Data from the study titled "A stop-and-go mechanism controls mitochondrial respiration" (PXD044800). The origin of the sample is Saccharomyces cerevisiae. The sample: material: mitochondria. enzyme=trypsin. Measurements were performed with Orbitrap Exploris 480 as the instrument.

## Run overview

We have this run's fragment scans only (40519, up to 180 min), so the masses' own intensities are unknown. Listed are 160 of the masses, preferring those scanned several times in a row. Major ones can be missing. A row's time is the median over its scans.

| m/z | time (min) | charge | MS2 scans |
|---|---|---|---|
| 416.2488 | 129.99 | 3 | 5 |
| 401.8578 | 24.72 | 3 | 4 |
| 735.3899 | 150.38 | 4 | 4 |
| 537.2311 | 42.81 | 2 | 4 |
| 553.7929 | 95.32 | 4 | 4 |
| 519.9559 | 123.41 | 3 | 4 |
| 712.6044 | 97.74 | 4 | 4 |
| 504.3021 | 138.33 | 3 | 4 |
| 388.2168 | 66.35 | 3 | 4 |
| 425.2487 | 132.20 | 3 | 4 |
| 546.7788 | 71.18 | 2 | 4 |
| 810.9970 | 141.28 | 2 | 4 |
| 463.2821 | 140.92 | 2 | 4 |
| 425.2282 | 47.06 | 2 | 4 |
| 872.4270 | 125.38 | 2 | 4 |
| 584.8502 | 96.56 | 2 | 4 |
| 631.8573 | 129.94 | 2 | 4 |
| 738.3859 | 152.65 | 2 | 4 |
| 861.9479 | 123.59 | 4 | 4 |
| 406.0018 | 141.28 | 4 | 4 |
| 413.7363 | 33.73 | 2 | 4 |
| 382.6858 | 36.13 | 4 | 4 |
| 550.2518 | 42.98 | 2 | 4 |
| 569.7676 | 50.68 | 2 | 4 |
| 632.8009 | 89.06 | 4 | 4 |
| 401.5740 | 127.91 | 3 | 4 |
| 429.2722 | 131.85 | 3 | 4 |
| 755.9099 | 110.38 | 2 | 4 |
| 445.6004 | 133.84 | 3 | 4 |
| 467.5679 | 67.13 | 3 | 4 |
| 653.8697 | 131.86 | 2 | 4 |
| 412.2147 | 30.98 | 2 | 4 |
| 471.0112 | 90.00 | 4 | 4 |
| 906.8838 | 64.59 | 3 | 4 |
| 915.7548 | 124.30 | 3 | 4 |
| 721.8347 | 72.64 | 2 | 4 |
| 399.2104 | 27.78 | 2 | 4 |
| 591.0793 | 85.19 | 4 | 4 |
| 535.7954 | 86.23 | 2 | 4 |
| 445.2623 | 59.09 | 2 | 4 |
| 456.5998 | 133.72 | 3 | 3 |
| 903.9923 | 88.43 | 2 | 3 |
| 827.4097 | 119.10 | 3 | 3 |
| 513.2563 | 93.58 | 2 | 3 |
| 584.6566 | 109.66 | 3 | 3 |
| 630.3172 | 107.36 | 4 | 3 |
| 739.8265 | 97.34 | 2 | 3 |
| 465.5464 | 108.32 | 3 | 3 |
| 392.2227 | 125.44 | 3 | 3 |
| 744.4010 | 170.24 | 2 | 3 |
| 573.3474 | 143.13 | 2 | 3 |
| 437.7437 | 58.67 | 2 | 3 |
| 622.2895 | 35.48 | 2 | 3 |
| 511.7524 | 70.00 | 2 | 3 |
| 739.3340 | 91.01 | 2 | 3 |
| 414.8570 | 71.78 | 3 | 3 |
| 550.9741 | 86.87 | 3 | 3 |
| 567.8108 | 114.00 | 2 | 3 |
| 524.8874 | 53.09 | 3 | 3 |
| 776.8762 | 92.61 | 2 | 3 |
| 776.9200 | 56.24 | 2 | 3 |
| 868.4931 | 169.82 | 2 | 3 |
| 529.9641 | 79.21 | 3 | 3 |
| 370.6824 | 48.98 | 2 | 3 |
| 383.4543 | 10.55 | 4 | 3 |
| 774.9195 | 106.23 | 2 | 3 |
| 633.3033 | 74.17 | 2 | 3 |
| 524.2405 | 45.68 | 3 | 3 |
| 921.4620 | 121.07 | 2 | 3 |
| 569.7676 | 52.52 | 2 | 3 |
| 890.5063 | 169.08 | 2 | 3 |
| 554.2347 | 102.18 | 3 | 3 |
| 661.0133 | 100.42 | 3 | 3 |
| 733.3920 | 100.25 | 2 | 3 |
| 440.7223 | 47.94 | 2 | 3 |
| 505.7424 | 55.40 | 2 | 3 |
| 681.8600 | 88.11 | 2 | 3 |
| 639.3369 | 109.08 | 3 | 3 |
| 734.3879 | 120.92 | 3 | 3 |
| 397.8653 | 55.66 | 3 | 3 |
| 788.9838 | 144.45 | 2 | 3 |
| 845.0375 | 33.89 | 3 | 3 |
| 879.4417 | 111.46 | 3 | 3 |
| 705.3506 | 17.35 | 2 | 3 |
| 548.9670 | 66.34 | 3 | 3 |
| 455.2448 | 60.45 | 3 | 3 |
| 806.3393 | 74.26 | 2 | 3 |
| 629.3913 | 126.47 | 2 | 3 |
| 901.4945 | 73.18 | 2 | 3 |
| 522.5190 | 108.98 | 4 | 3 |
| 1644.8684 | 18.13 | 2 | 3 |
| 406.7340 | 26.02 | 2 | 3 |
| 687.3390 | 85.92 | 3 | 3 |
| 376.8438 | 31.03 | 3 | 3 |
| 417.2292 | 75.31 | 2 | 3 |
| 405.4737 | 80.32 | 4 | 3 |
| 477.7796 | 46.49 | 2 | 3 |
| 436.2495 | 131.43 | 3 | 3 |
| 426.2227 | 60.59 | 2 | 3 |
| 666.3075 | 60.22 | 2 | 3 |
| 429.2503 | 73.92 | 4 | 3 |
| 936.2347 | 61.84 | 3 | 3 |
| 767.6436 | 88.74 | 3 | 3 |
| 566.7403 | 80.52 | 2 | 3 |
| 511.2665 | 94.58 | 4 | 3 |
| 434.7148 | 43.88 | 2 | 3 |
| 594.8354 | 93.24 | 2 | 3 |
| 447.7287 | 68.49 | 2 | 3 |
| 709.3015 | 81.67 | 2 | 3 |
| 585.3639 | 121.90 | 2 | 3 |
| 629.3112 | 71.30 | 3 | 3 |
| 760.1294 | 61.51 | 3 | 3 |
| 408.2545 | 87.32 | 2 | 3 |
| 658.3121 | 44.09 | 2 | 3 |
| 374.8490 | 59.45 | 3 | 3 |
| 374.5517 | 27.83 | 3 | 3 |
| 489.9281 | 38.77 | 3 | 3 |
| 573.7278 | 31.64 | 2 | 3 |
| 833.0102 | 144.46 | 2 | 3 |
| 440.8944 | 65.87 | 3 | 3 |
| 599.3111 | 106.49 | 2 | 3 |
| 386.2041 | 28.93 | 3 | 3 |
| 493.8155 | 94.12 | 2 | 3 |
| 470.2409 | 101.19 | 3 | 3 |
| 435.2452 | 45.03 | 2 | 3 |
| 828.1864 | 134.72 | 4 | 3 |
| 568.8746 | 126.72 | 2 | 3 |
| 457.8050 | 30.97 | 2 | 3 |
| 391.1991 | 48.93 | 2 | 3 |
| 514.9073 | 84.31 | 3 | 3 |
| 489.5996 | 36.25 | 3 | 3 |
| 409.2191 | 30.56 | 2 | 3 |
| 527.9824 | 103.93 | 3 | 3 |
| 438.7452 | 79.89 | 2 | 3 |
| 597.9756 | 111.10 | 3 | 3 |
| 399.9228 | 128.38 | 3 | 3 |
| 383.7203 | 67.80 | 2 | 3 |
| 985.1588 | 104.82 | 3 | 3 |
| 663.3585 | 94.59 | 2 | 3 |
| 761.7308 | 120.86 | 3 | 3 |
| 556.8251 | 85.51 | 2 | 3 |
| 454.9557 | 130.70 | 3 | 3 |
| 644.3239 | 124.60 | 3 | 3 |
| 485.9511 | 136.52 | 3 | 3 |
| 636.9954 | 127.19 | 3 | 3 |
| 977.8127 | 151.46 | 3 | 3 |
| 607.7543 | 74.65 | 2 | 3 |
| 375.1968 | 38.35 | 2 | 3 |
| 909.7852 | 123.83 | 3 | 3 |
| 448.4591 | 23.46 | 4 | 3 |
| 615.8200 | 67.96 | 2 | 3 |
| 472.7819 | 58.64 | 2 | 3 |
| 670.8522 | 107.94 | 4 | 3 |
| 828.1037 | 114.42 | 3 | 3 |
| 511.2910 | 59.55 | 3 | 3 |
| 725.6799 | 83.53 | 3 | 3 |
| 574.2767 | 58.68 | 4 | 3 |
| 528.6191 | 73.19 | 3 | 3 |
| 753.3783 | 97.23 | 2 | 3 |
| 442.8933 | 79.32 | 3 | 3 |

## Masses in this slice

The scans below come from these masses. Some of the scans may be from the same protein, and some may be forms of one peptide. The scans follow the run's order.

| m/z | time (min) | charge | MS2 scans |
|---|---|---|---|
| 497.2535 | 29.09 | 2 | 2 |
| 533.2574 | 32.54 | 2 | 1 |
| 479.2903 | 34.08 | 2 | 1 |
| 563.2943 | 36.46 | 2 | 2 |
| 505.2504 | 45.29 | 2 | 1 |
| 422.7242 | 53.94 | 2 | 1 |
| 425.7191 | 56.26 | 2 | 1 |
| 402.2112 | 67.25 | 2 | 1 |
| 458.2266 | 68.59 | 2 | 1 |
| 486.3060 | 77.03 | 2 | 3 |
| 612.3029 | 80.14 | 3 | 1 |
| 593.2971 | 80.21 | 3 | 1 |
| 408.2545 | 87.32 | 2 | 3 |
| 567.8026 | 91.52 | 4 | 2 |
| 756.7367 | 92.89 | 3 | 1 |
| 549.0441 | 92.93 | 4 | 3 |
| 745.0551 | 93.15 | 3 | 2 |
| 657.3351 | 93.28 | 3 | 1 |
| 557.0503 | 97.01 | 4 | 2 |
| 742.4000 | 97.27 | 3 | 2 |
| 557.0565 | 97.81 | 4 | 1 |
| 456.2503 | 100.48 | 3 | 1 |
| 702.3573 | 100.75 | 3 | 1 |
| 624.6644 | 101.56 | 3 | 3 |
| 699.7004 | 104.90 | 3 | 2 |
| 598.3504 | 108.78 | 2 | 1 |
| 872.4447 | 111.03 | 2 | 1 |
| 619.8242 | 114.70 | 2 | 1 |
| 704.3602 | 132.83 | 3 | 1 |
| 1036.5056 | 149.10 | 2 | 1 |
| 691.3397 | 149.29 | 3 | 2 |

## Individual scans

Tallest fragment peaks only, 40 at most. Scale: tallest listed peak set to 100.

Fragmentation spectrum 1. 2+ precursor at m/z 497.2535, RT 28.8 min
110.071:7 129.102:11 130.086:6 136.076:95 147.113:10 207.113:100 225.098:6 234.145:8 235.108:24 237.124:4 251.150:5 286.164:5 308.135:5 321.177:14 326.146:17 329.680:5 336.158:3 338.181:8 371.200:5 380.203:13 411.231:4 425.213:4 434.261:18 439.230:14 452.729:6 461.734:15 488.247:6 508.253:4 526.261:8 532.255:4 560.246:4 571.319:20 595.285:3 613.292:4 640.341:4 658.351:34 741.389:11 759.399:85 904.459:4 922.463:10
Sequence: AYTSHLSSK
Est. probability: 99%
Protein: Cytochrome b-c1 complex subunit 10, mitochondrial (QCR10, P37299)
Explained peaks:
y(1)	147.113
y(2)	234.145
y(3)	321.177
y(4)	434.261
y(5)	571.319
y(5)++	286.164
y(6)	658.351
y(6)++	329.680
y(7)	759.399
y(7)++	380.203
y(8)	922.463
y(8)++	461.734
b(2)	235.108
b(3)	336.158
b(5)	560.246
y(1)-H2O	129.102
y(1)-NH3	130.086
y(6)-H2O	640.341
y(7)-H2O	741.389
y(7)-H2O++	371.200
y(8)-H2O	904.459
y(8)-H2O++	452.729
a(2)	207.113
a(5)	532.255
precursor-H2O++	488.247
internal SH	225.098
internal HL	251.150
internal TSH-H2O	308.135
internal TSH	326.146
internal SHL	338.181
internal SHLS	425.213
internal TSHL	439.230
imm H	110.071
imm Y	136.076

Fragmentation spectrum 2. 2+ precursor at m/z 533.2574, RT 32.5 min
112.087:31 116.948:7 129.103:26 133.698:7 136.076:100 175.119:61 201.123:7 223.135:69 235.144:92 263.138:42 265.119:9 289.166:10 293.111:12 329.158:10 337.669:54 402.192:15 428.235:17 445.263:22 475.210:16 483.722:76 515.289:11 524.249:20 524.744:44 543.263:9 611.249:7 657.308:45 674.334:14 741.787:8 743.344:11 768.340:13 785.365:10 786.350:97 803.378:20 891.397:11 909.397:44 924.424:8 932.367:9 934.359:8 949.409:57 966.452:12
Sequence: VYENDNRR
Est. probability: 99%
Protein: Large ribosomal subunit protein uL4m (YML6, P51998)
Explained peaks:
y(1)	175.119
y(3)	445.263
y(5)	674.334
y(5)++	337.669
y(6)	803.378
y(6)++	402.192
y(7)++	483.722
b(2)	263.138
b(7)	891.397
y(3)-NH3	428.235
y(4)-NH3	543.263
y(5)-NH3	657.308
y(5)-NH3++	329.158
y(6)-H2O	785.365
y(6)-NH3	786.350
y(7)-NH3	949.409
y(7)-NH3++	475.210
a(2)	235.144
precursor-H2O++	524.249
precursor-NH3++	524.744
internal YE-CO	265.119
internal YE	293.111
imm R-NH3	112.087
imm Y	136.076

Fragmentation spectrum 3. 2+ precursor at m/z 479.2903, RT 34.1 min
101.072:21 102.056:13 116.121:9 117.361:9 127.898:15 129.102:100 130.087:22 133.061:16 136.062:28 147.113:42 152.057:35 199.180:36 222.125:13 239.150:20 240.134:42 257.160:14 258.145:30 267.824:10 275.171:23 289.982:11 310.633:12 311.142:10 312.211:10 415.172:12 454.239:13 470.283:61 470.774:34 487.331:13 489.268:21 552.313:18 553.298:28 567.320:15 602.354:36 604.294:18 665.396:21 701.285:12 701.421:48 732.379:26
Sequence: QKVDVIQK
Est. probability: 98%
Protein: Large ribosomal subunit protein uL4m (YML6, P51998)
Explained peaks:
y(1)	147.113
y(2)	275.171
y(4)	487.331
y(5)	602.354
y(6)	701.421
b(2)	257.160
y(1)-H2O	129.102
y(1)-NH3	130.087
y(2)-NH3	258.145
b(2)-H2O	239.150
b(2)-NH3	240.134
b(5)-H2O	552.313
b(5)-NH3	553.298
b(6)-H2O	665.396
a(1)	101.072
precursor-H2O++	470.283
precursor-NH3++	470.774

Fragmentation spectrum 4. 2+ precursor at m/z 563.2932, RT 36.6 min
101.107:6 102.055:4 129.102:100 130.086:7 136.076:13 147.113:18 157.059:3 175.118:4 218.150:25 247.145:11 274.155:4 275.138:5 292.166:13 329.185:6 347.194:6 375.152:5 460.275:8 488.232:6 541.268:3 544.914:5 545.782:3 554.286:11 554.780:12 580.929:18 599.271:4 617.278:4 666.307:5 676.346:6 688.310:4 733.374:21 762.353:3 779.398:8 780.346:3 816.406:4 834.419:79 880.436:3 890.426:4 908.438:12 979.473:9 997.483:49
Sequence: KYTGSELEAK
Est. probability: 99%
Protein: Uncharacterized mitochondrial outer membrane protein YPR098C (YPR098C, Q06089)
Explained peaks:
y(1)	147.113
y(2)	218.150
y(3)	347.194
y(4)	460.275
y(6)	676.346
y(7)	733.374
y(8)	834.419
y(9)	997.483
b(2)	292.166
b(6)	666.307
b(7)	779.398
b(8)	908.438
b(9)	979.473
y(1)-H2O	129.102
y(1)-NH3	130.086
y(3)-H2O	329.185
y(8)-H2O	816.406
b(2)-H2O	274.155
b(2)-NH3	275.138
b(8)-H2O	890.426
a(1)	101.107
a(8)	880.436
precursor-H2O++	554.286
precursor-NH3++	554.780
internal TGSE	375.152
imm E	102.055
imm Y	136.076

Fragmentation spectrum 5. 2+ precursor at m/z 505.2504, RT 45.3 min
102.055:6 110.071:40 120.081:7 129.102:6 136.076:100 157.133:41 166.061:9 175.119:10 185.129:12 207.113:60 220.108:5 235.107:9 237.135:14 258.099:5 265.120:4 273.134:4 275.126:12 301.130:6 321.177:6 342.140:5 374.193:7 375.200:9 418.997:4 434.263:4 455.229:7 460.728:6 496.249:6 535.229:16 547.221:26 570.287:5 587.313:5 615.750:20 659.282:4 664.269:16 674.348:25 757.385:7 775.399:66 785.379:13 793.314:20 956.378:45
Compared with scan 1, this peptide measures about 15.99 Da heavier. The peaks in common include scan 1's b(2), y(3) and y(4). Moved by the same mass: scan 1's y(5) to 587.313, y(6) to 674.348, y(7) to 775.399.
Sequence: AYTSH(ox)LSSK
Est. probability: 90%
Protein: Cytochrome b-c1 complex subunit 10, mitochondrial (QCR10, P37299)
Explained peaks:
y(3)	321.177
y(4)	434.263
y(5)	587.313
y(6)	674.348
y(7)	775.399
b(2)	235.107
y(1)-H2O	129.102
y(5)-NH3	570.287
y(7)-H2O	757.385
y(8)-H2O++	460.728
a(2)	207.113
precursor-H2O++	496.249
internal YT	265.120
internal TSH(ox)	342.140
internal TSH(ox)L	455.229
imm H	110.071
imm Y	136.076

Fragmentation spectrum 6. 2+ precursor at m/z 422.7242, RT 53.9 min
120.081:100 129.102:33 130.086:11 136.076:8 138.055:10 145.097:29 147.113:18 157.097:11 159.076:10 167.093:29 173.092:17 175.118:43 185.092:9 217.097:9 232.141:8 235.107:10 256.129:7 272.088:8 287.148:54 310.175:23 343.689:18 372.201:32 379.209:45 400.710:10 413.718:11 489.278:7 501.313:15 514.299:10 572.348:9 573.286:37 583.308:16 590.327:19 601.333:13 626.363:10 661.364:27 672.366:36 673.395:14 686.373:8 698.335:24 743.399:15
Sequence: TGLH(cam)FGR
Est. probability: 90%
Protein: Cytochrome b-c1 complex subunit 10, mitochondrial (QCR10, P37299)
Explained peaks:
y(1)	175.118
y(2)	232.141
y(3)	379.209
y(4)	573.286
y(4)++	287.148
y(5)	686.373
y(5)++	343.689
y(6)	743.399
y(6)++	372.201
b(2)	159.076
precursor-H2O++	413.718
imm F	120.081

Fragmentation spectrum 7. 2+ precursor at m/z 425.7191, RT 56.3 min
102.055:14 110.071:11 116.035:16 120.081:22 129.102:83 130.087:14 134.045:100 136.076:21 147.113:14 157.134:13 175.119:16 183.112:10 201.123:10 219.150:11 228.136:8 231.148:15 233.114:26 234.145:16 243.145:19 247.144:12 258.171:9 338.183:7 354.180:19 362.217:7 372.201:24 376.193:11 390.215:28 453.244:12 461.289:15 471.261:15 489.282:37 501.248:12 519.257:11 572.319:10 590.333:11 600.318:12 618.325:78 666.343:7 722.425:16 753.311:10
Sequence: GGKFVEVD
Est. probability: 98%
Protein: ATP synthase subunit J, mitochondrial (ATP18, P81450)
Explained peaks:
y(1)	134.045
y(2)	233.114
b(3)	243.145
b(4)	390.215
b(5)	489.282
b(6)	618.325
y(1)-H2O	116.035
b(4)-H2O	372.201
b(6)-H2O	600.318
a(4)	362.217
a(5)	461.289
a(6)	590.333
internal FV-CO	219.150
internal FV	247.144
imm E	102.055
imm F	120.081

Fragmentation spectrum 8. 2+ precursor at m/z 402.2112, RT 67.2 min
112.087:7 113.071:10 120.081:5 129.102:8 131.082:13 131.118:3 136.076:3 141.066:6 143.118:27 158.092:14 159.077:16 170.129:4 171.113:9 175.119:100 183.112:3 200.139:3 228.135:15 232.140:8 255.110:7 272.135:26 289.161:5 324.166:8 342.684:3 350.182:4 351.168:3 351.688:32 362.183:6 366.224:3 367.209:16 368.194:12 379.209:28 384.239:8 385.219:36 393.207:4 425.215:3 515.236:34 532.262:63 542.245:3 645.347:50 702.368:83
Against scan 6, this peptide measures about 41.03 Da lighter. The peaks in common include scan 6's b(2), y(1), y(2) and y(3). Moved by the same mass, divided by the ion's charge: that scan's y(4) to 532.262, y(5) to 645.347, y(6) to 702.368, y(6)++ to 351.688.
Sequence: TGLH(ox)FGR
Est. probability: 90%
Protein: Cytochrome b-c1 complex subunit 10, mitochondrial (QCR10, P37299)
Explained peaks:
y(1)	175.119
y(2)	232.140
y(3)	379.209
y(4)	532.262
y(5)	645.347
y(6)	702.368
y(6)++	351.688
b(2)	159.077
b(4)	425.215
y(1)-NH3	158.092
y(3)-NH3	362.183
y(4)-NH3	515.236
b(2)-H2O	141.066
a(2)	131.082
precursor-H2O++	393.207
internal GL-CO	143.118
internal GL	171.113
internal GLH(ox)	324.166
imm R-NH3	112.087
imm F	120.081

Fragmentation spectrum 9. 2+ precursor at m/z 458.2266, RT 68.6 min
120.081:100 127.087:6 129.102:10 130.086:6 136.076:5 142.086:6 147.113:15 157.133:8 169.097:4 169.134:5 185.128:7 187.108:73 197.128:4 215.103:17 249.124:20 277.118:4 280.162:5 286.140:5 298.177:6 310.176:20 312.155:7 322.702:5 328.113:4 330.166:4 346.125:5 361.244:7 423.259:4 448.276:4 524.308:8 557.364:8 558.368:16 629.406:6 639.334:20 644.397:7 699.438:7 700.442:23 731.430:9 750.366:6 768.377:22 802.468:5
Sequence: FQ(deam)DTLYK
Est. probability: 99%
Protein: Cytochrome b-c1 complex subunit 10, mitochondrial (QCR10, P37299)
Explained peaks:
y(1)	147.113
y(2)	310.176
y(3)	423.259
y(4)	524.308
y(5)	639.334
y(6)	768.377
b(2)	277.118
y(1)-H2O	129.102
y(1)-NH3	130.086
y(6)-H2O	750.366
a(2)	249.124
internal DTL-H2O	312.155
internal Q(deam)DT-H2O	328.113
internal DTL	330.166
internal Q(deam)DT	346.125
imm F	120.081
imm Y	136.076

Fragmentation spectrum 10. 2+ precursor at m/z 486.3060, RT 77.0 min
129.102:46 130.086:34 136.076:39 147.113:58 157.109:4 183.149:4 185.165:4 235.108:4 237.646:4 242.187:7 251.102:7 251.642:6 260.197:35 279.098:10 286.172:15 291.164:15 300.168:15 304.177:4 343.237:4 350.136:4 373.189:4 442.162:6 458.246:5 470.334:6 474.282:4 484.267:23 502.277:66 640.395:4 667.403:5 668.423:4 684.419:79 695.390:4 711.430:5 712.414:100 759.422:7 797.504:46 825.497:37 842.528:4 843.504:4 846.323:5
Sequence: RFPTPILK
Est. probability: 99%
Protein: ATP synthase subunit J, mitochondrial (ATP18, P81450)
Explained peaks:
y(1)	147.113
y(2)	260.197
y(4)	470.334
b(2)	304.177
b(4)	502.277
b(4)++	251.642
b(5)++	300.168
b(6)	712.414
b(7)	825.497
y(1)-H2O	129.102
y(1)-NH3	130.086
y(2)-H2O	242.187
b(4)-H2O	484.267
b(5)-H2O++	291.164
b(6)-NH3	695.390
a(4)	474.282
a(6)	684.419
a(7)	797.504

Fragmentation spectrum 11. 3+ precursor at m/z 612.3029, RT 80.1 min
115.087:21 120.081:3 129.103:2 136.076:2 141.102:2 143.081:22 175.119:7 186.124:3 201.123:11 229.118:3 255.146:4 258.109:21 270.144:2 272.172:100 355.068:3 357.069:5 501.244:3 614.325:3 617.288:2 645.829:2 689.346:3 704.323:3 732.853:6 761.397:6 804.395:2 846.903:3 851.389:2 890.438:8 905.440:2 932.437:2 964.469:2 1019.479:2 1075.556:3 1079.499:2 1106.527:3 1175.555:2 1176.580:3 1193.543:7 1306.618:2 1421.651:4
Sequence: AADLSSNTK(cam)EFINDPR
Est. probability: 90%
Protein: ATP synthase subunit J, mitochondrial (ATP18, P81450)
Explained peaks:
y(1)	175.119
y(2)	272.172
y(4)	501.244
y(5)	614.325
y(6)	761.397
y(7)	890.438
y(8)	1075.556
y(10)++	645.829
y(11)++	689.346
y(12)++	732.853
y(14)++	846.903
b(2)	143.081
b(3)	258.109
y(2)-NH3	255.146
a(2)	115.087
internal LS	201.123
internal DL	229.118
imm F	120.081

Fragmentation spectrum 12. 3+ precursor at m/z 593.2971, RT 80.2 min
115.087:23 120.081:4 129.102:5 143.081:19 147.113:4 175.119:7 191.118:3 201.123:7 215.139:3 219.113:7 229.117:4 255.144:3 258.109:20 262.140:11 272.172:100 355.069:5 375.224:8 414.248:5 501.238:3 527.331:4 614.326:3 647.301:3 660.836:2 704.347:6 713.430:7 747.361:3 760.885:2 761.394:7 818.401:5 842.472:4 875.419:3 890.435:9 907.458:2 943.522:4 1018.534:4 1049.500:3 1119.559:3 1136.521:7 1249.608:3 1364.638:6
Relative to scan 11, the neutral mass is about 57.02 Da lighter. Recurring here: that scan's b(2), b(3), y(1), y(2), y(4), y(5), y(6) and y(7). Moved by the same mass, divided by the ion's charge: scan 11's y(8) to 1018.534, y(11)++ to 660.836, y(12)++ to 704.347, y(14)++ to 818.401.
Sequence: AADLSSNTKEFINDPR
Est. probability: 99%
Protein: ATP synthase subunit J, mitochondrial (ATP18, P81450)
Explained peaks:
y(1)	175.119
y(2)	272.172
y(4)	501.238
y(5)	614.326
y(6)	761.394
y(7)	890.435
y(8)	1018.534
y(11)++	660.836
y(12)++	704.347
y(13)++	760.885
y(14)++	818.401
b(2)	143.081
b(3)	258.109
y(2)-NH3	255.144
a(2)	115.087
internal LS	201.123
internal DL	229.117
imm F	120.081

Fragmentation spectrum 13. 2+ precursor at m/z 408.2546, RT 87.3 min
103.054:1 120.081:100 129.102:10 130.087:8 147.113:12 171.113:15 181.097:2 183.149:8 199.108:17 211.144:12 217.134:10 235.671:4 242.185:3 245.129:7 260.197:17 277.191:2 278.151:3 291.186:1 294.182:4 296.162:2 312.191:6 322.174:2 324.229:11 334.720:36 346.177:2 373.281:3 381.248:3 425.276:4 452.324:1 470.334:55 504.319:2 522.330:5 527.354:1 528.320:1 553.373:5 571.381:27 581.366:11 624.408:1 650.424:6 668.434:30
Compared with scan 10, this peptide measures about 156.10 Da lighter. Recurring here: scan 10's y(1), y(2) and y(4). Shifted by that mass: that scan's b(4) to 346.177 (b(3) here).
Sequence: FPTPILK
Est. probability: 99%
Protein: ATP synthase subunit J, mitochondrial (ATP18, P81450)
Explained peaks:
y(1)	147.113
y(2)	260.197
y(3)	373.281
y(4)	470.334
y(4)++	235.671
y(5)	571.381
y(6)	668.434
y(6)++	334.720
b(2)	245.129
b(3)	346.177
y(1)-H2O	129.102
y(1)-NH3	130.087
y(2)-H2O	242.185
y(4)-H2O	452.324
y(5)-H2O	553.373
y(5)-H2O++	277.191
y(6)-H2O	650.424
a(2)	217.134
internal PT-CO	171.113
internal PT-H2O	181.097
internal PI-CO	183.149
internal PT	199.108
internal PI	211.144
internal PTP-H2O	278.151
internal TPI-H2O	294.182
internal PTP	296.162
internal TPI	312.191
internal PIL	324.229
internal TPIL	425.276
internal PTPIL	522.330
imm F	120.081

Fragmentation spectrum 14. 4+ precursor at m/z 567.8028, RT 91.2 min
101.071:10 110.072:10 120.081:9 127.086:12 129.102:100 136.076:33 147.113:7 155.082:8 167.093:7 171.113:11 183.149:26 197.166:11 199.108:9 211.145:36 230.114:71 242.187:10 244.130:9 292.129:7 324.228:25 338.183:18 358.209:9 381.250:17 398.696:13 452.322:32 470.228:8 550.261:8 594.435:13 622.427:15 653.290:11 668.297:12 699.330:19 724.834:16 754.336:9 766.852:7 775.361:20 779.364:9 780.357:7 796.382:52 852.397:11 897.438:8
Sequence: KIPLLGPTLEDH(cam)TPPEDKPN
Est. probability: 45%
Not ruled out: KIPLLGPTLED(cam)HTPPEDKPN 15%; KIPLLGPTLE(cam)DHTPPEDKPN 15%
These differ only in where the modification sits.
Protein: Cytochrome b-c1 complex subunit 10, mitochondrial (QCR10, P37299), if the peptide is right
Explained peaks (first sequence):
y(2)	230.114
y(3)	358.209
y(6)	699.330
y(7)	796.382
y(7)++	398.696
y(8)	897.438
y(11)++	668.297
y(12)++	724.834
y(13)++	775.361
y(15)++	852.397
b(2)	242.187
b(4)	452.322
b(6)	622.427
y(7)-NH3	779.364
y(13)-NH3++	766.852
a(6)	594.435
internal GP-CO	127.086
internal GP	155.082
internal LG	171.113
internal IP-CO	183.149
internal PT	199.108
internal IP	211.145
internal DK	244.130
internal IPL	324.228
internal PLLG	381.250
internal PEDK	470.228
imm H	110.072

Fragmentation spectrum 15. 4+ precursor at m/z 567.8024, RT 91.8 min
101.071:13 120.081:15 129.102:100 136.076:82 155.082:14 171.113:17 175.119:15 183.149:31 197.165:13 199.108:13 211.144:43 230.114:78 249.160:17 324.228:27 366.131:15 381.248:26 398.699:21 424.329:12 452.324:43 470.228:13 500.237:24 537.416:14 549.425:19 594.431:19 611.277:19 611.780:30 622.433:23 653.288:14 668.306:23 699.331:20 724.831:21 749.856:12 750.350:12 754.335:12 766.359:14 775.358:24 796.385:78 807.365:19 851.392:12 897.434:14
Sequence: KIPLLGPTLEDH(cam)TPPEDKPN
Est. probability: 25%
Not ruled out: KIPLLGPTLED(cam)HTPPEDKPN 10%; KIPLLGPTLE(cam)DHTPPEDKPN 5%
These differ only in where the modification sits.
Protein: Cytochrome b-c1 complex subunit 10, mitochondrial (QCR10, P37299), if the peptide is right
Explained peaks (first sequence):
y(2)	230.114
y(6)	699.331
y(7)	796.385
y(7)++	398.699
y(8)	897.434
y(11)++	668.306
y(12)++	724.831
y(13)++	775.358
b(4)	452.324
b(6)	622.433
y(13)-H2O++	766.359
a(4)	424.329
a(6)	594.431
internal IPL	324.228
internal PLLG	381.248
internal PEDK	470.228

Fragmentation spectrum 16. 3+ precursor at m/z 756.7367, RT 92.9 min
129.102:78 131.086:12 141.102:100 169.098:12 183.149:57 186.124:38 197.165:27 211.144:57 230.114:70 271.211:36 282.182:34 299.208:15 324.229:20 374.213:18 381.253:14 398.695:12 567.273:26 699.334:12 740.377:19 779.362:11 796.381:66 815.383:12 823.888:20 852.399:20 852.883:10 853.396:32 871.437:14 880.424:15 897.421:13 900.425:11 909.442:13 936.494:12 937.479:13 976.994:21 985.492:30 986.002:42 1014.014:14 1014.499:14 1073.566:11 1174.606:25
Sequence: K(cam)IPLLGPTLEDHTPPEDKPN
Est. probability: 30%
Not ruled out: (cam)-KIPLLGPTLEDHTPPEDKPN 10%
These differ only in where the modification sits.
Protein: Cytochrome b-c1 complex subunit 10, mitochondrial (QCR10, P37299), if the peptide is right
Explained peaks (first sequence):
y(2)	230.114
y(6)	699.334
y(7)	796.381
y(7)++	398.695
y(8)	897.421
y(15)++	823.888
y(16)++	880.424
y(18)++	985.492
b(2)	299.208
y(7)-NH3	779.362
y(15)-NH3++	815.383
y(16)-H2O++	871.437
y(18)-NH3++	976.994
b(2)-NH3	282.182
b(2)-H2O++	141.102
a(2)	271.211
internal IP-CO	183.149
internal IP	211.144
internal IPL	324.229
internal PLLG	381.253
y(18)++ iso1	986.002

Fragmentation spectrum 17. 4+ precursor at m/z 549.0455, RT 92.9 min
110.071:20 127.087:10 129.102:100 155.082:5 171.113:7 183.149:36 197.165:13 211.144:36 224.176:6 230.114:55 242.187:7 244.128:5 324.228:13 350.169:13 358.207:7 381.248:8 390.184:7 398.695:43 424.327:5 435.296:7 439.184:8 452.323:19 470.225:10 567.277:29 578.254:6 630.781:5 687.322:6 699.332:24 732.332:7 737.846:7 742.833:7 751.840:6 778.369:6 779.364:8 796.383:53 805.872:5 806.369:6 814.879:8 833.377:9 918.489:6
Sequence: KIPLLGPTLED(-h2o)HTPPEDKPN
Est. probability: 40%
Not ruled out: KIPLLGPTLEDHT(-h2o)PPEDKPN 25%; KIPLLGPTLE(-h2o)DHTPPEDKPN 20%
These differ only in where the modification sits.
Protein: Cytochrome b-c1 complex subunit 10, mitochondrial (QCR10, P37299)
Explained peaks (first sequence):
y(2)	230.114
y(3)	358.207
y(6)	699.332
y(6)++	350.169
y(7)	796.383
y(7)++	398.695
y(11)++	630.781
y(12)++	687.322
y(13)++	737.846
y(15)++	814.879
b(2)	242.187
b(4)	452.323
b(17)++	918.489
y(7)-H2O	778.369
y(7)-NH3	779.364
y(7)-NH3++	390.184
y(15)-H2O++	805.872
y(15)-NH3++	806.369
b(2)-H2O	224.176
b(4)-NH3	435.296
a(4)	424.327
internal GP-CO	127.087
internal GP	155.082
internal LG	171.113
internal IP-CO	183.149
internal IP	211.144
internal DK	244.128
internal IPL	324.228
internal PLLG	381.248
internal PPED	439.184
internal PEDK	470.225
internal PPEDK	567.277
imm H	110.071

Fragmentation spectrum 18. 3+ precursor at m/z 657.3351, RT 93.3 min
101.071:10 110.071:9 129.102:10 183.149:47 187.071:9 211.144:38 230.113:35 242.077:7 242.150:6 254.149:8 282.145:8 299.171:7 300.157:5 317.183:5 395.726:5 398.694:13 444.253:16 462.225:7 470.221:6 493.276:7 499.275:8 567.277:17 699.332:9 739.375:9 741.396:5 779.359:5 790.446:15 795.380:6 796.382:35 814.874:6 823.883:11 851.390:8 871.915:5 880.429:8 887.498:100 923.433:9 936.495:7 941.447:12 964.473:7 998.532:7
Sequence: PLLGPTLEDHTPPEDKPN
Est. probability: 90%
Protein: Cytochrome b-c1 complex subunit 10, mitochondrial (QCR10, P37299)
Explained peaks:
y(2)	230.113
y(6)	699.332
y(7)	796.382
y(7)++	398.694
y(14)++	795.380
y(15)++	823.883
y(16)++	880.429
b(2)	211.144
b(9)	936.495
y(7)-NH3	779.359
y(15)-H2O++	814.874
y(16)-NH3++	871.915
a(2)	183.149
internal PEDK	470.221
internal PPEDK	567.277
imm H	110.071

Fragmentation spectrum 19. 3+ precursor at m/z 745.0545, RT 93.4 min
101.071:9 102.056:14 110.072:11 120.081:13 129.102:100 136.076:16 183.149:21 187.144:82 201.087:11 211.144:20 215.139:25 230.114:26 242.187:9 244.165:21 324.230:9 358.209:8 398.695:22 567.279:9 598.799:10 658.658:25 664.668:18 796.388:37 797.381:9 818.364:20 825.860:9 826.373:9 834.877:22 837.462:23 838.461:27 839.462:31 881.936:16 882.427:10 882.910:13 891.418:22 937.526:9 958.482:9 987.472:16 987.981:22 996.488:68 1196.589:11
Sequence: KIPLLGPTLEDHTPPEDKPN with a sodium ion in place of a proton (+21.982 Da); the site is not settled
Est. probability: 40%
Protein: Cytochrome b-c1 complex subunit 10, mitochondrial (QCR10, P37299), if the peptide is right
Explained peaks:
y(2)	230.114
y(3)	358.209
y(7)	796.388
y(7)++	398.695
y(15)++	834.877
y(16)++	891.418
y(18)++	996.488
b(2)	242.187
y(16)-NH3++	882.910
y(18)-NH3++	987.981
internal IPL	324.230
internal PPEDK	567.279
imm E	102.056
imm H	110.072

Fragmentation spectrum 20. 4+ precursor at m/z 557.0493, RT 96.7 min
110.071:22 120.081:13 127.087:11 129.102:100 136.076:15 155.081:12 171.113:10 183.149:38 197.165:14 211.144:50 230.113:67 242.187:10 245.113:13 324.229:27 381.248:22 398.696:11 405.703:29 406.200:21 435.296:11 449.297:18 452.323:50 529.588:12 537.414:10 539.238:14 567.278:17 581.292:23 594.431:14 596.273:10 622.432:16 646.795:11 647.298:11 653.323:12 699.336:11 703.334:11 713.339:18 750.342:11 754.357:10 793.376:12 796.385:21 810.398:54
Sequence: unknown

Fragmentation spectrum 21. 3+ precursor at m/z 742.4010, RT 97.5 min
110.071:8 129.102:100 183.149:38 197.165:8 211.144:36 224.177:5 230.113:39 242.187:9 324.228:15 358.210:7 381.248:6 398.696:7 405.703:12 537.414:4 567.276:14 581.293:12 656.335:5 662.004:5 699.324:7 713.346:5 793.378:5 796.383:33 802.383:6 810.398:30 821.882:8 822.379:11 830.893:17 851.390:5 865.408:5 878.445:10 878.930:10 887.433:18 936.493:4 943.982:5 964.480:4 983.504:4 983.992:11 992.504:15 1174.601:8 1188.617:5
Sequence: KIPLLGPTLEDHTPPE(me)DKPN
Est. probability: 25%
Not ruled out: KIPLLGPTLEDHTPPED(me)KPN 10%
These differ only in where the modification sits.
Protein: Cytochrome b-c1 complex subunit 10, mitochondrial (QCR10, P37299), if the peptide is right
Explained peaks (first sequence):
y(2)	230.113
y(3)	358.210
y(6)	713.346
y(7)	810.398
y(7)++	405.703
y(14)++	802.383
y(15)++	830.893
y(16)++	887.433
y(17)++	943.982
y(18)++	992.504
y(18)+++	662.004
b(2)	242.187
y(7)-NH3	793.378
y(15)-H2O++	821.882
y(15)-NH3++	822.379
y(16)-NH3++	878.930
y(18)-H2O++	983.504
y(18)-NH3++	983.992
b(2)-H2O	224.177
internal IP-CO	183.149
internal IP	211.144
internal IPL	324.228
internal PLLG	381.248
internal PPE(me)DK	581.293
imm H	110.071

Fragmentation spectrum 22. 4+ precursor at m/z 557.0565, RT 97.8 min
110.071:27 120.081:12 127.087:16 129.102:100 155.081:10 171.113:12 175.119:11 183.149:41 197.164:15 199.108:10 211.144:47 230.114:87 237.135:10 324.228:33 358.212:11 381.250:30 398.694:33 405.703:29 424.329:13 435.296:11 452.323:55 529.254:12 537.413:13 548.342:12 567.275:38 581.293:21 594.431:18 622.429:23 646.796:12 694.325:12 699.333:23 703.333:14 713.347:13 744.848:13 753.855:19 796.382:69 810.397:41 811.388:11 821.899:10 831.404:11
Sequence: KIPLLGPTLEDHTPPE(me)DKPN
Est. probability: 15%
Not ruled out: KIPLLGPTLE(me)DHTPPEDKPN 10%; KIPLLGPTLEDHTPPED(me)KPN 5%; KIPLLGPTLED(me)HTPPEDKPN 5%
These differ only in where the modification sits.
Protein: Cytochrome b-c1 complex subunit 10, mitochondrial (QCR10, P37299), if the peptide is right
Explained peaks (first sequence):
y(2)	230.114
y(3)	358.212
y(6)	713.347
y(7)	810.397
y(7)++	405.703
y(11)++	646.796
y(12)++	703.333
y(13)++	753.855
b(4)	452.323
b(6)	622.429
y(12)-H2O++	694.325
y(13)-H2O++	744.848
b(4)-NH3	435.296
a(4)	424.329
a(6)	594.431
internal IPL	324.228
internal PLLG	381.250
internal PPE(me)DK	581.293
imm H	110.071

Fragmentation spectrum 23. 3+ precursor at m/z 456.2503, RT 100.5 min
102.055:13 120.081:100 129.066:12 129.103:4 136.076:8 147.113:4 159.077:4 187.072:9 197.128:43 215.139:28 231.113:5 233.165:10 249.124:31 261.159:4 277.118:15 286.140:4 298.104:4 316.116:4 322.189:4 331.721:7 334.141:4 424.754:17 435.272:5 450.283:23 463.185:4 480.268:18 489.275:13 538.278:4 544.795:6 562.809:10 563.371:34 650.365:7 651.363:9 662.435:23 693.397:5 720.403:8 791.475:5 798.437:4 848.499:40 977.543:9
Sequence: EIFEGEVIFRK
Est. probability: 99%
Protein: Large ribosomal subunit protein uL4m (YML6, P51998)
Explained peaks:
y(1)	147.113
y(3)	450.283
y(4)	563.371
y(5)	662.435
y(5)++	331.721
y(6)	791.475
y(7)	848.499
y(7)++	424.754
y(8)	977.543
y(8)++	489.275
y(9)++	562.809
y(1)-H2O	129.103
y(8)-H2O++	480.268
a(1)	102.055
a(2)	215.139
internal EG-CO	159.077
internal EG	187.072
internal IF-CO	233.165
internal FE-CO	249.124
internal IF	261.159
internal FE	277.118
internal GEV	286.140
internal EGE-H2O	298.104
internal EGE	316.116
internal FEG	334.141
internal FEGE	463.185
imm F	120.081

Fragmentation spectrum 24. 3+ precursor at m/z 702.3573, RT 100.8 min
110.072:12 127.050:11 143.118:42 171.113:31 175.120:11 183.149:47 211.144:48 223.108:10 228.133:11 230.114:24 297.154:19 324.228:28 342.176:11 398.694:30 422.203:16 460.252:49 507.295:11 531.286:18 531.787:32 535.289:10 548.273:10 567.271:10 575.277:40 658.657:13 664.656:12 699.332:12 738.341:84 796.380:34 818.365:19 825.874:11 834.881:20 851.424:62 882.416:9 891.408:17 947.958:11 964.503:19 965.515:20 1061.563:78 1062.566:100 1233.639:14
Sequence: IPLLGPTLEDHTPPEDKPN with a sodium ion in place of a proton (+21.982 Da); the site is not settled
Est. probability: 40%
Protein: Cytochrome b-c1 complex subunit 10, mitochondrial (QCR10, P37299), if the peptide is right
Explained peaks:
y(2)	230.114
y(6)	699.332
y(7)	796.380
y(7)++	398.694
y(15)++	834.881
y(16)++	891.408
y(17)++	947.958
y(18)+++	664.656
b(2)	211.144
b(3)	324.228
y(15)-H2O++	825.874
y(16)-H2O++	882.416
a(2)	183.149
imm H	110.072

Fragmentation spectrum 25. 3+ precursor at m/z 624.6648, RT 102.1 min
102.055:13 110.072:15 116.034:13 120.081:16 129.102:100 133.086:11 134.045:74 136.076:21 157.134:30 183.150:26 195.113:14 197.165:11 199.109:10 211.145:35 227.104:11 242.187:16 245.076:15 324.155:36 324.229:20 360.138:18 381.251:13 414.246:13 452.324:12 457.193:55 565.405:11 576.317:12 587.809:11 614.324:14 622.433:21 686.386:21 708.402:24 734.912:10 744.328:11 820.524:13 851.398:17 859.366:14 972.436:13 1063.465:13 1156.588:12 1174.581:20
Sequence: KIPLLGPTLEDHTPPED
Est. probability: 99%
Protein: Cytochrome b-c1 complex subunit 10, mitochondrial (QCR10, P37299)
Explained peaks:
y(1)	134.045
y(3)	360.138
y(4)	457.193
b(2)	242.187
b(4)	452.324
b(5)	565.405
b(6)	622.433
b(8)	820.524
b(13)++	708.402
y(1)-H2O	116.034
y(2)-H2O	245.076
internal PPE	324.155
internal IPL	324.229
internal PLLG	381.251
imm E	102.055
imm H	110.072

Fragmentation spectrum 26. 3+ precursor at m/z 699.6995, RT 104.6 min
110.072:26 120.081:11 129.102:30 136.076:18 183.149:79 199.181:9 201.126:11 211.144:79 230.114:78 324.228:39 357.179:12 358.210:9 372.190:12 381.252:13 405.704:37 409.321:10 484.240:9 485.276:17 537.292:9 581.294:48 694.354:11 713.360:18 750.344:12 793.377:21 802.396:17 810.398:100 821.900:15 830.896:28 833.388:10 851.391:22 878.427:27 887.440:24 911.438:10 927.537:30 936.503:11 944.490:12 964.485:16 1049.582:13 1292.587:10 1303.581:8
Sequence: IPLLGPTLEDHTPPE(me)DKPN
Est. probability: 60%
Not ruled out: IPLLGPTLEDHTPPED(me)KPN 30%
These differ only in where the modification sits.
Protein: Cytochrome b-c1 complex subunit 10, mitochondrial (QCR10, P37299)
Explained peaks (first sequence):
y(2)	230.114
y(3)	358.210
y(6)	713.360
y(6)++	357.179
y(7)	810.398
y(7)++	405.704
y(8)	911.438
y(11)	1292.587
y(14)++	802.396
y(15)++	830.896
y(16)++	887.440
b(2)	211.144
b(3)	324.228
b(10)	1049.582
y(7)-NH3	793.377
y(15)-H2O++	821.900
y(16)-H2O++	878.427
a(2)	183.149
internal PLLG	381.252
internal PE(me)DK	484.240
internal PPE(me)DK	581.294
imm H	110.072

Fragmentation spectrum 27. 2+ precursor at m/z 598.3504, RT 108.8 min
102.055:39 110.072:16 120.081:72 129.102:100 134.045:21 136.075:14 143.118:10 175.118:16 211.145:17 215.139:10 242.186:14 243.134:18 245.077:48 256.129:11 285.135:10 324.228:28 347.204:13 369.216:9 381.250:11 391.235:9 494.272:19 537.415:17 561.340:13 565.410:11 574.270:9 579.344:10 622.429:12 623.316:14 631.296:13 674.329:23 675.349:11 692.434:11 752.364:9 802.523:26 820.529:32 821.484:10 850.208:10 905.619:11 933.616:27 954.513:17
Against scan 25, the neutral mass is about 676.29 Da lighter. The peaks in common include scan 25's b(2), b(5), b(6), b(8) and y(1).
Sequence: KIPLLGPTLED
Est. probability: 99%
Protein: Cytochrome b-c1 complex subunit 10, mitochondrial (QCR10, P37299)
Explained peaks:
y(1)	134.045
y(5)	574.270
y(6)	631.296
y(9)	954.513
b(2)	242.186
b(5)	565.410
b(6)	622.429
b(8)	820.529
b(9)	933.616
y(2)-H2O	245.077
b(8)-H2O	802.523
a(5)	537.415
a(9)	905.619
internal GPT	256.129
internal IPL	324.228
internal LGPT	369.216
internal PLLG	381.250
imm E	102.055

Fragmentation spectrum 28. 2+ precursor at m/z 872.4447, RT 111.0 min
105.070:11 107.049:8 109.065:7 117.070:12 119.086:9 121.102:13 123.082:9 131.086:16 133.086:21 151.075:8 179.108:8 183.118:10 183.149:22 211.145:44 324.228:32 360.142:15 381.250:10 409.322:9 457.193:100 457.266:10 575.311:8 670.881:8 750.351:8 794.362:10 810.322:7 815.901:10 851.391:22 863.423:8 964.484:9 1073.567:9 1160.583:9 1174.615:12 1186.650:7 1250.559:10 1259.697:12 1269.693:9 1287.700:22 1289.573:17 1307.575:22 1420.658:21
Against scan 25, this peptide measures about 128.10 Da lighter. Shared peaks include scan 25's y(3) and y(4). Shifted by that mass: that scan's b(4) to 324.228 (b(3) here).
Sequence: IPLLGPTLEDHTPPED
Est. probability: 99%
Protein: Cytochrome b-c1 complex subunit 10, mitochondrial (QCR10, P37299)
Explained peaks:
y(3)	360.142
y(4)	457.193
y(7)	810.322
y(11)	1250.559
y(12)	1307.575
y(13)	1420.658
y(15)++	815.901
b(2)	211.145
b(3)	324.228
b(11)	1186.650
b(12)	1287.700
y(12)-H2O	1289.573
b(12)-H2O	1269.693
a(2)	183.149
a(12)	1259.697
precursor-H2O++	863.423
internal PLLG	381.250

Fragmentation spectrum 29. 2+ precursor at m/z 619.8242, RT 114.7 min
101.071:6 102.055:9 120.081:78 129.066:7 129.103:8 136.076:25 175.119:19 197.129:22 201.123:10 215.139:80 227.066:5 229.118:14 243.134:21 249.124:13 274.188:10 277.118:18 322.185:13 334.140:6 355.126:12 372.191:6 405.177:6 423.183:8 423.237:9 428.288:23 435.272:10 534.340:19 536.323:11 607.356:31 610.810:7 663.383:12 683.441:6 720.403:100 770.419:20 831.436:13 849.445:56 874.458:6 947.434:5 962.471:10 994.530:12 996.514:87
Relative to scan 23, the neutral mass is about 128.10 Da lighter. Shifted by that mass: scan 23's y(3) to 322.185 (y(2) here), y(4) to 435.272 (y(3) here), y(5) to 534.340 (y(4) here), y(6) to 663.383 (y(5) here), y(7) to 720.403 (y(6) here).
Sequence: EIFEGEVIFR
Est. probability: 99%
Protein: Large ribosomal subunit protein uL4m (YML6, P51998)
Explained peaks:
y(1)	175.119
y(2)	322.185
y(3)	435.272
y(4)	534.340
y(5)	663.383
y(6)	720.403
y(7)	849.445
y(8)	996.514
b(2)	243.134
y(7)-H2O	831.436
b(3)-H2O	372.191
a(1)	102.055
a(2)	215.139
internal EV-CO	201.123
internal EV	229.118
internal FE-CO	249.124
internal FE	277.118
internal FEG	334.140
imm F	120.081

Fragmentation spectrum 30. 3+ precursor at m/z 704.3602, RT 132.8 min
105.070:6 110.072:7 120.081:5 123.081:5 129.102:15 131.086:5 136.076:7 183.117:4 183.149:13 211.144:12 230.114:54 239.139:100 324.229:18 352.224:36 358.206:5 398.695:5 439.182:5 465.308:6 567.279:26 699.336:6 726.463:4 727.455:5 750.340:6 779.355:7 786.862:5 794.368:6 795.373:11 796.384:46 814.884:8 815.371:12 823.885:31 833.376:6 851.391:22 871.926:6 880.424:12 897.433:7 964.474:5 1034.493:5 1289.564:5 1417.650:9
Relative to scan 18, the neutral mass is about 141.08 Da heavier. The peaks in common include that scan's y(2), y(6), y(7), y(7)++, y(14)++, y(15)++ and y(16)++. Shifted by that mass: that scan's b(2) to 352.224 (b(3) here).
Sequence: (fo)-IPLLGPTLEDHTPPEDKPN
Est. probability: 85%
Protein: Cytochrome b-c1 complex subunit 10, mitochondrial (QCR10, P37299)
Explained peaks:
y(2)	230.114
y(3)	358.206
y(6)	699.336
y(7)	796.384
y(7)++	398.695
y(8)	897.433
y(9)	1034.493
y(14)++	795.373
y(15)++	823.885
y(16)++	880.424
b(2)	239.139
b(3)	352.224
b(4)	465.308
y(7)-NH3	779.355
y(14)-NH3++	786.862
y(15)-H2O++	814.884
y(15)-NH3++	815.371
y(16)-NH3++	871.926
a(2)	211.144
a(3)	324.229
internal PPED	439.182
internal PPEDK	567.279
imm H	110.072

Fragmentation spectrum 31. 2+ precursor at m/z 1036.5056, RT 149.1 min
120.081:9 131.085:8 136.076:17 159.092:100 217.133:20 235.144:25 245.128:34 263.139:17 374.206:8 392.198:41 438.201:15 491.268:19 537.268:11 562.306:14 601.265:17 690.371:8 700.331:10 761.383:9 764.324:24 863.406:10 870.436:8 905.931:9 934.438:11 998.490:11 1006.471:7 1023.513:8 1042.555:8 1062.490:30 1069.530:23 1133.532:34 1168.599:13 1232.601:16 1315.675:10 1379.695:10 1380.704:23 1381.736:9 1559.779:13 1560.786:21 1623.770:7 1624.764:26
Sequence: VYWPFFVAGAAVYYGM(ox)SK
Est. probability: 99%
Protein: ATP synthase subunit J, mitochondrial (ATP18, P81450)
Explained peaks:
y(4)	438.201
y(5)	601.265
y(6)	764.324
y(7)	863.406
y(8)	934.438
y(10)	1062.490
y(11)	1133.532
y(12)	1232.601
y(15)	1623.770
b(2)	263.139
y(4)-CH4SO	374.206
y(5)-CH4SO	537.268
y(6)-CH4SO	700.331
y(8)-CH4SO	870.436
y(10)-CH4SO	998.490
y(11)-CH4SO	1069.530
y(12)-CH4SO	1168.599
y(13)-CH4SO	1315.675
b(2)-H2O	245.128
a(2)	235.144
internal PFF	392.198
internal PFFV	491.268
internal PFFVA	562.306
imm F	120.081
imm Y	136.076
imm W	159.092

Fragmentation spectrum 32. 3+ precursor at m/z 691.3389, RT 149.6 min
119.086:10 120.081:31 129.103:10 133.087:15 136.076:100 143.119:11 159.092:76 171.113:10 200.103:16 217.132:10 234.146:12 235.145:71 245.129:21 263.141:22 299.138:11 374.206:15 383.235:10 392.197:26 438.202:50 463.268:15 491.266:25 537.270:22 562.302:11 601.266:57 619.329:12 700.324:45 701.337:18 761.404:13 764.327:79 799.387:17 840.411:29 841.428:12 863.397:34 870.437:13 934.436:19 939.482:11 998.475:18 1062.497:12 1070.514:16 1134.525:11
The same neutral mass as scan 31, at another charge and at about the same time. Recurring here: that scan's b(2), y(4), y(5), y(6), y(7), y(8) and y(10).
Sequence: VYWPFFVAGAAVYYGM(ox)SK
Est. probability: 99%
Protein: ATP synthase subunit J, mitochondrial (ATP18, P81450)
Explained peaks:
y(2)	234.146
y(4)	438.202
y(5)	601.266
y(6)	764.327
y(7)	863.397
y(8)	934.436
y(10)	1062.497
b(2)	263.141
b(6)	840.411
b(7)	939.482
y(1)-H2O	129.103
y(4)-CH4SO	374.206
y(5)-CH4SO	537.270
y(8)-CH4SO	870.437
b(2)-H2O	245.129
a(2)	235.145
internal VA-CO	143.119
internal VA	171.113
internal AGA	200.103
internal PFF	392.197
internal PFFV	491.266
internal PFFVA	562.302
internal PFFVAG	619.329
imm F	120.081
imm Y	136.076
imm W	159.092

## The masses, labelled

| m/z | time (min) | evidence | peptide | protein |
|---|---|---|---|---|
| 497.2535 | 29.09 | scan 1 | AYTSHLSSK | QCR10 |
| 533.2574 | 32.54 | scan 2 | VYENDNRR | YML6 |
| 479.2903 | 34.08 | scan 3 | QKVDVIQK | YML6 |
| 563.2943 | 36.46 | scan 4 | KYTGSELEAK | YPR098C |
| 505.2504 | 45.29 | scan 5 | AYTSH(ox)LSSK | QCR10 |
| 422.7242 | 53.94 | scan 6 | TGLH(cam)FGR | QCR10 |
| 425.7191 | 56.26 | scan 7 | GGKFVEVD | ATP18 |
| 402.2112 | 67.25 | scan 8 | TGLH(ox)FGR | QCR10 |
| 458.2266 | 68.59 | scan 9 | FQ(deam)DTLYK | QCR10 |
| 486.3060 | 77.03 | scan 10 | RFPTPILK | ATP18 |
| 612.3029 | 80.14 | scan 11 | AADLSSNTK(cam)EFINDPR | ATP18 |
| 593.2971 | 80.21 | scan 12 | AADLSSNTKEFINDPR | ATP18 |
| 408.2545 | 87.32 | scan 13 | FPTPILK | ATP18 |
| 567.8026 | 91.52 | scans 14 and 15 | KIPLLGPTLEDH(cam)TPPEDKPN (only a guess) | QCR10, if the peptide is right |
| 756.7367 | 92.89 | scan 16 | K(cam)IPLLGPTLEDHTPPEDKPN (only a guess) | QCR10, if the peptide is right |
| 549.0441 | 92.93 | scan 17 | KIPLLGPTLED(-h2o)HTPPEDKPN (site uncertain) | QCR10 |
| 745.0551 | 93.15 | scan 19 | KIPLLGPTLEDHTPPEDKPN + a sodium ion in place of a proton (+21.982 Da) (site open) (only a guess) | QCR10, if the peptide is right |
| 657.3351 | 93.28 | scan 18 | PLLGPTLEDHTPPEDKPN | QCR10 |
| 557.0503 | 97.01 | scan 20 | no label | - |
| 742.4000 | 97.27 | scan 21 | KIPLLGPTLEDHTPPE(me)DKPN (only a guess) | QCR10, if the peptide is right |
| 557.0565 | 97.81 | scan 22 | KIPLLGPTLEDHTPPE(me)DKPN (only a guess) | QCR10, if the peptide is right |
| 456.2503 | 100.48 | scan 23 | EIFEGEVIFRK | YML6 |
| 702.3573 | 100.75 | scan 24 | IPLLGPTLEDHTPPEDKPN with a sodium ion in place of a proton (+21.982 Da) (unlocalised) (only a guess) | QCR10, if the peptide is right |
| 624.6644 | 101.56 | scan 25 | KIPLLGPTLEDHTPPED | QCR10 |
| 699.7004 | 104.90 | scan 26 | IPLLGPTLEDHTPPE(me)DKPN (site uncertain) | QCR10 |
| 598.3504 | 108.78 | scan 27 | KIPLLGPTLED | QCR10 |
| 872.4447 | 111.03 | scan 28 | IPLLGPTLEDHTPPED | QCR10 |
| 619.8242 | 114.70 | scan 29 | EIFEGEVIFR | YML6 |
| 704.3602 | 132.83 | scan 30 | (fo)-IPLLGPTLEDHTPPEDKPN | QCR10 |
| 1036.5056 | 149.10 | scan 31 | VYWPFFVAGAAVYYGM(ox)SK | ATP18 |
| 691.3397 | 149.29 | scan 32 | VYWPFFVAGAAVYYGM(ox)SK | ATP18 |

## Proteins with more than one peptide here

- Scans 1, 5, 6, 8, 9, 17, 18, 25, 26, 27, 28 and 30: 9 peptides of Cytochrome b-c1 complex subunit 10, mitochondrial (QCR10, P37299). These scans cover residues 2-17 and 51-77 of its 77 residues. Scans 14, 15, 16, 19, 21, 22 and 24 may belong here too.
- Scans 2, 3, 23 and 29: 4 peptides of Large ribosomal subunit protein uL4m (YML6, P51998). These scans cover residues 79-86, 199-209 and 241-248 of its 286 residues.
- Scans 7, 10, 11, 12, 13, 31 and 32: 5 peptides of ATP synthase subunit J, mitochondrial (ATP18, P81450). These scans cover residues 4-45 and 52-59 of its 59 residues.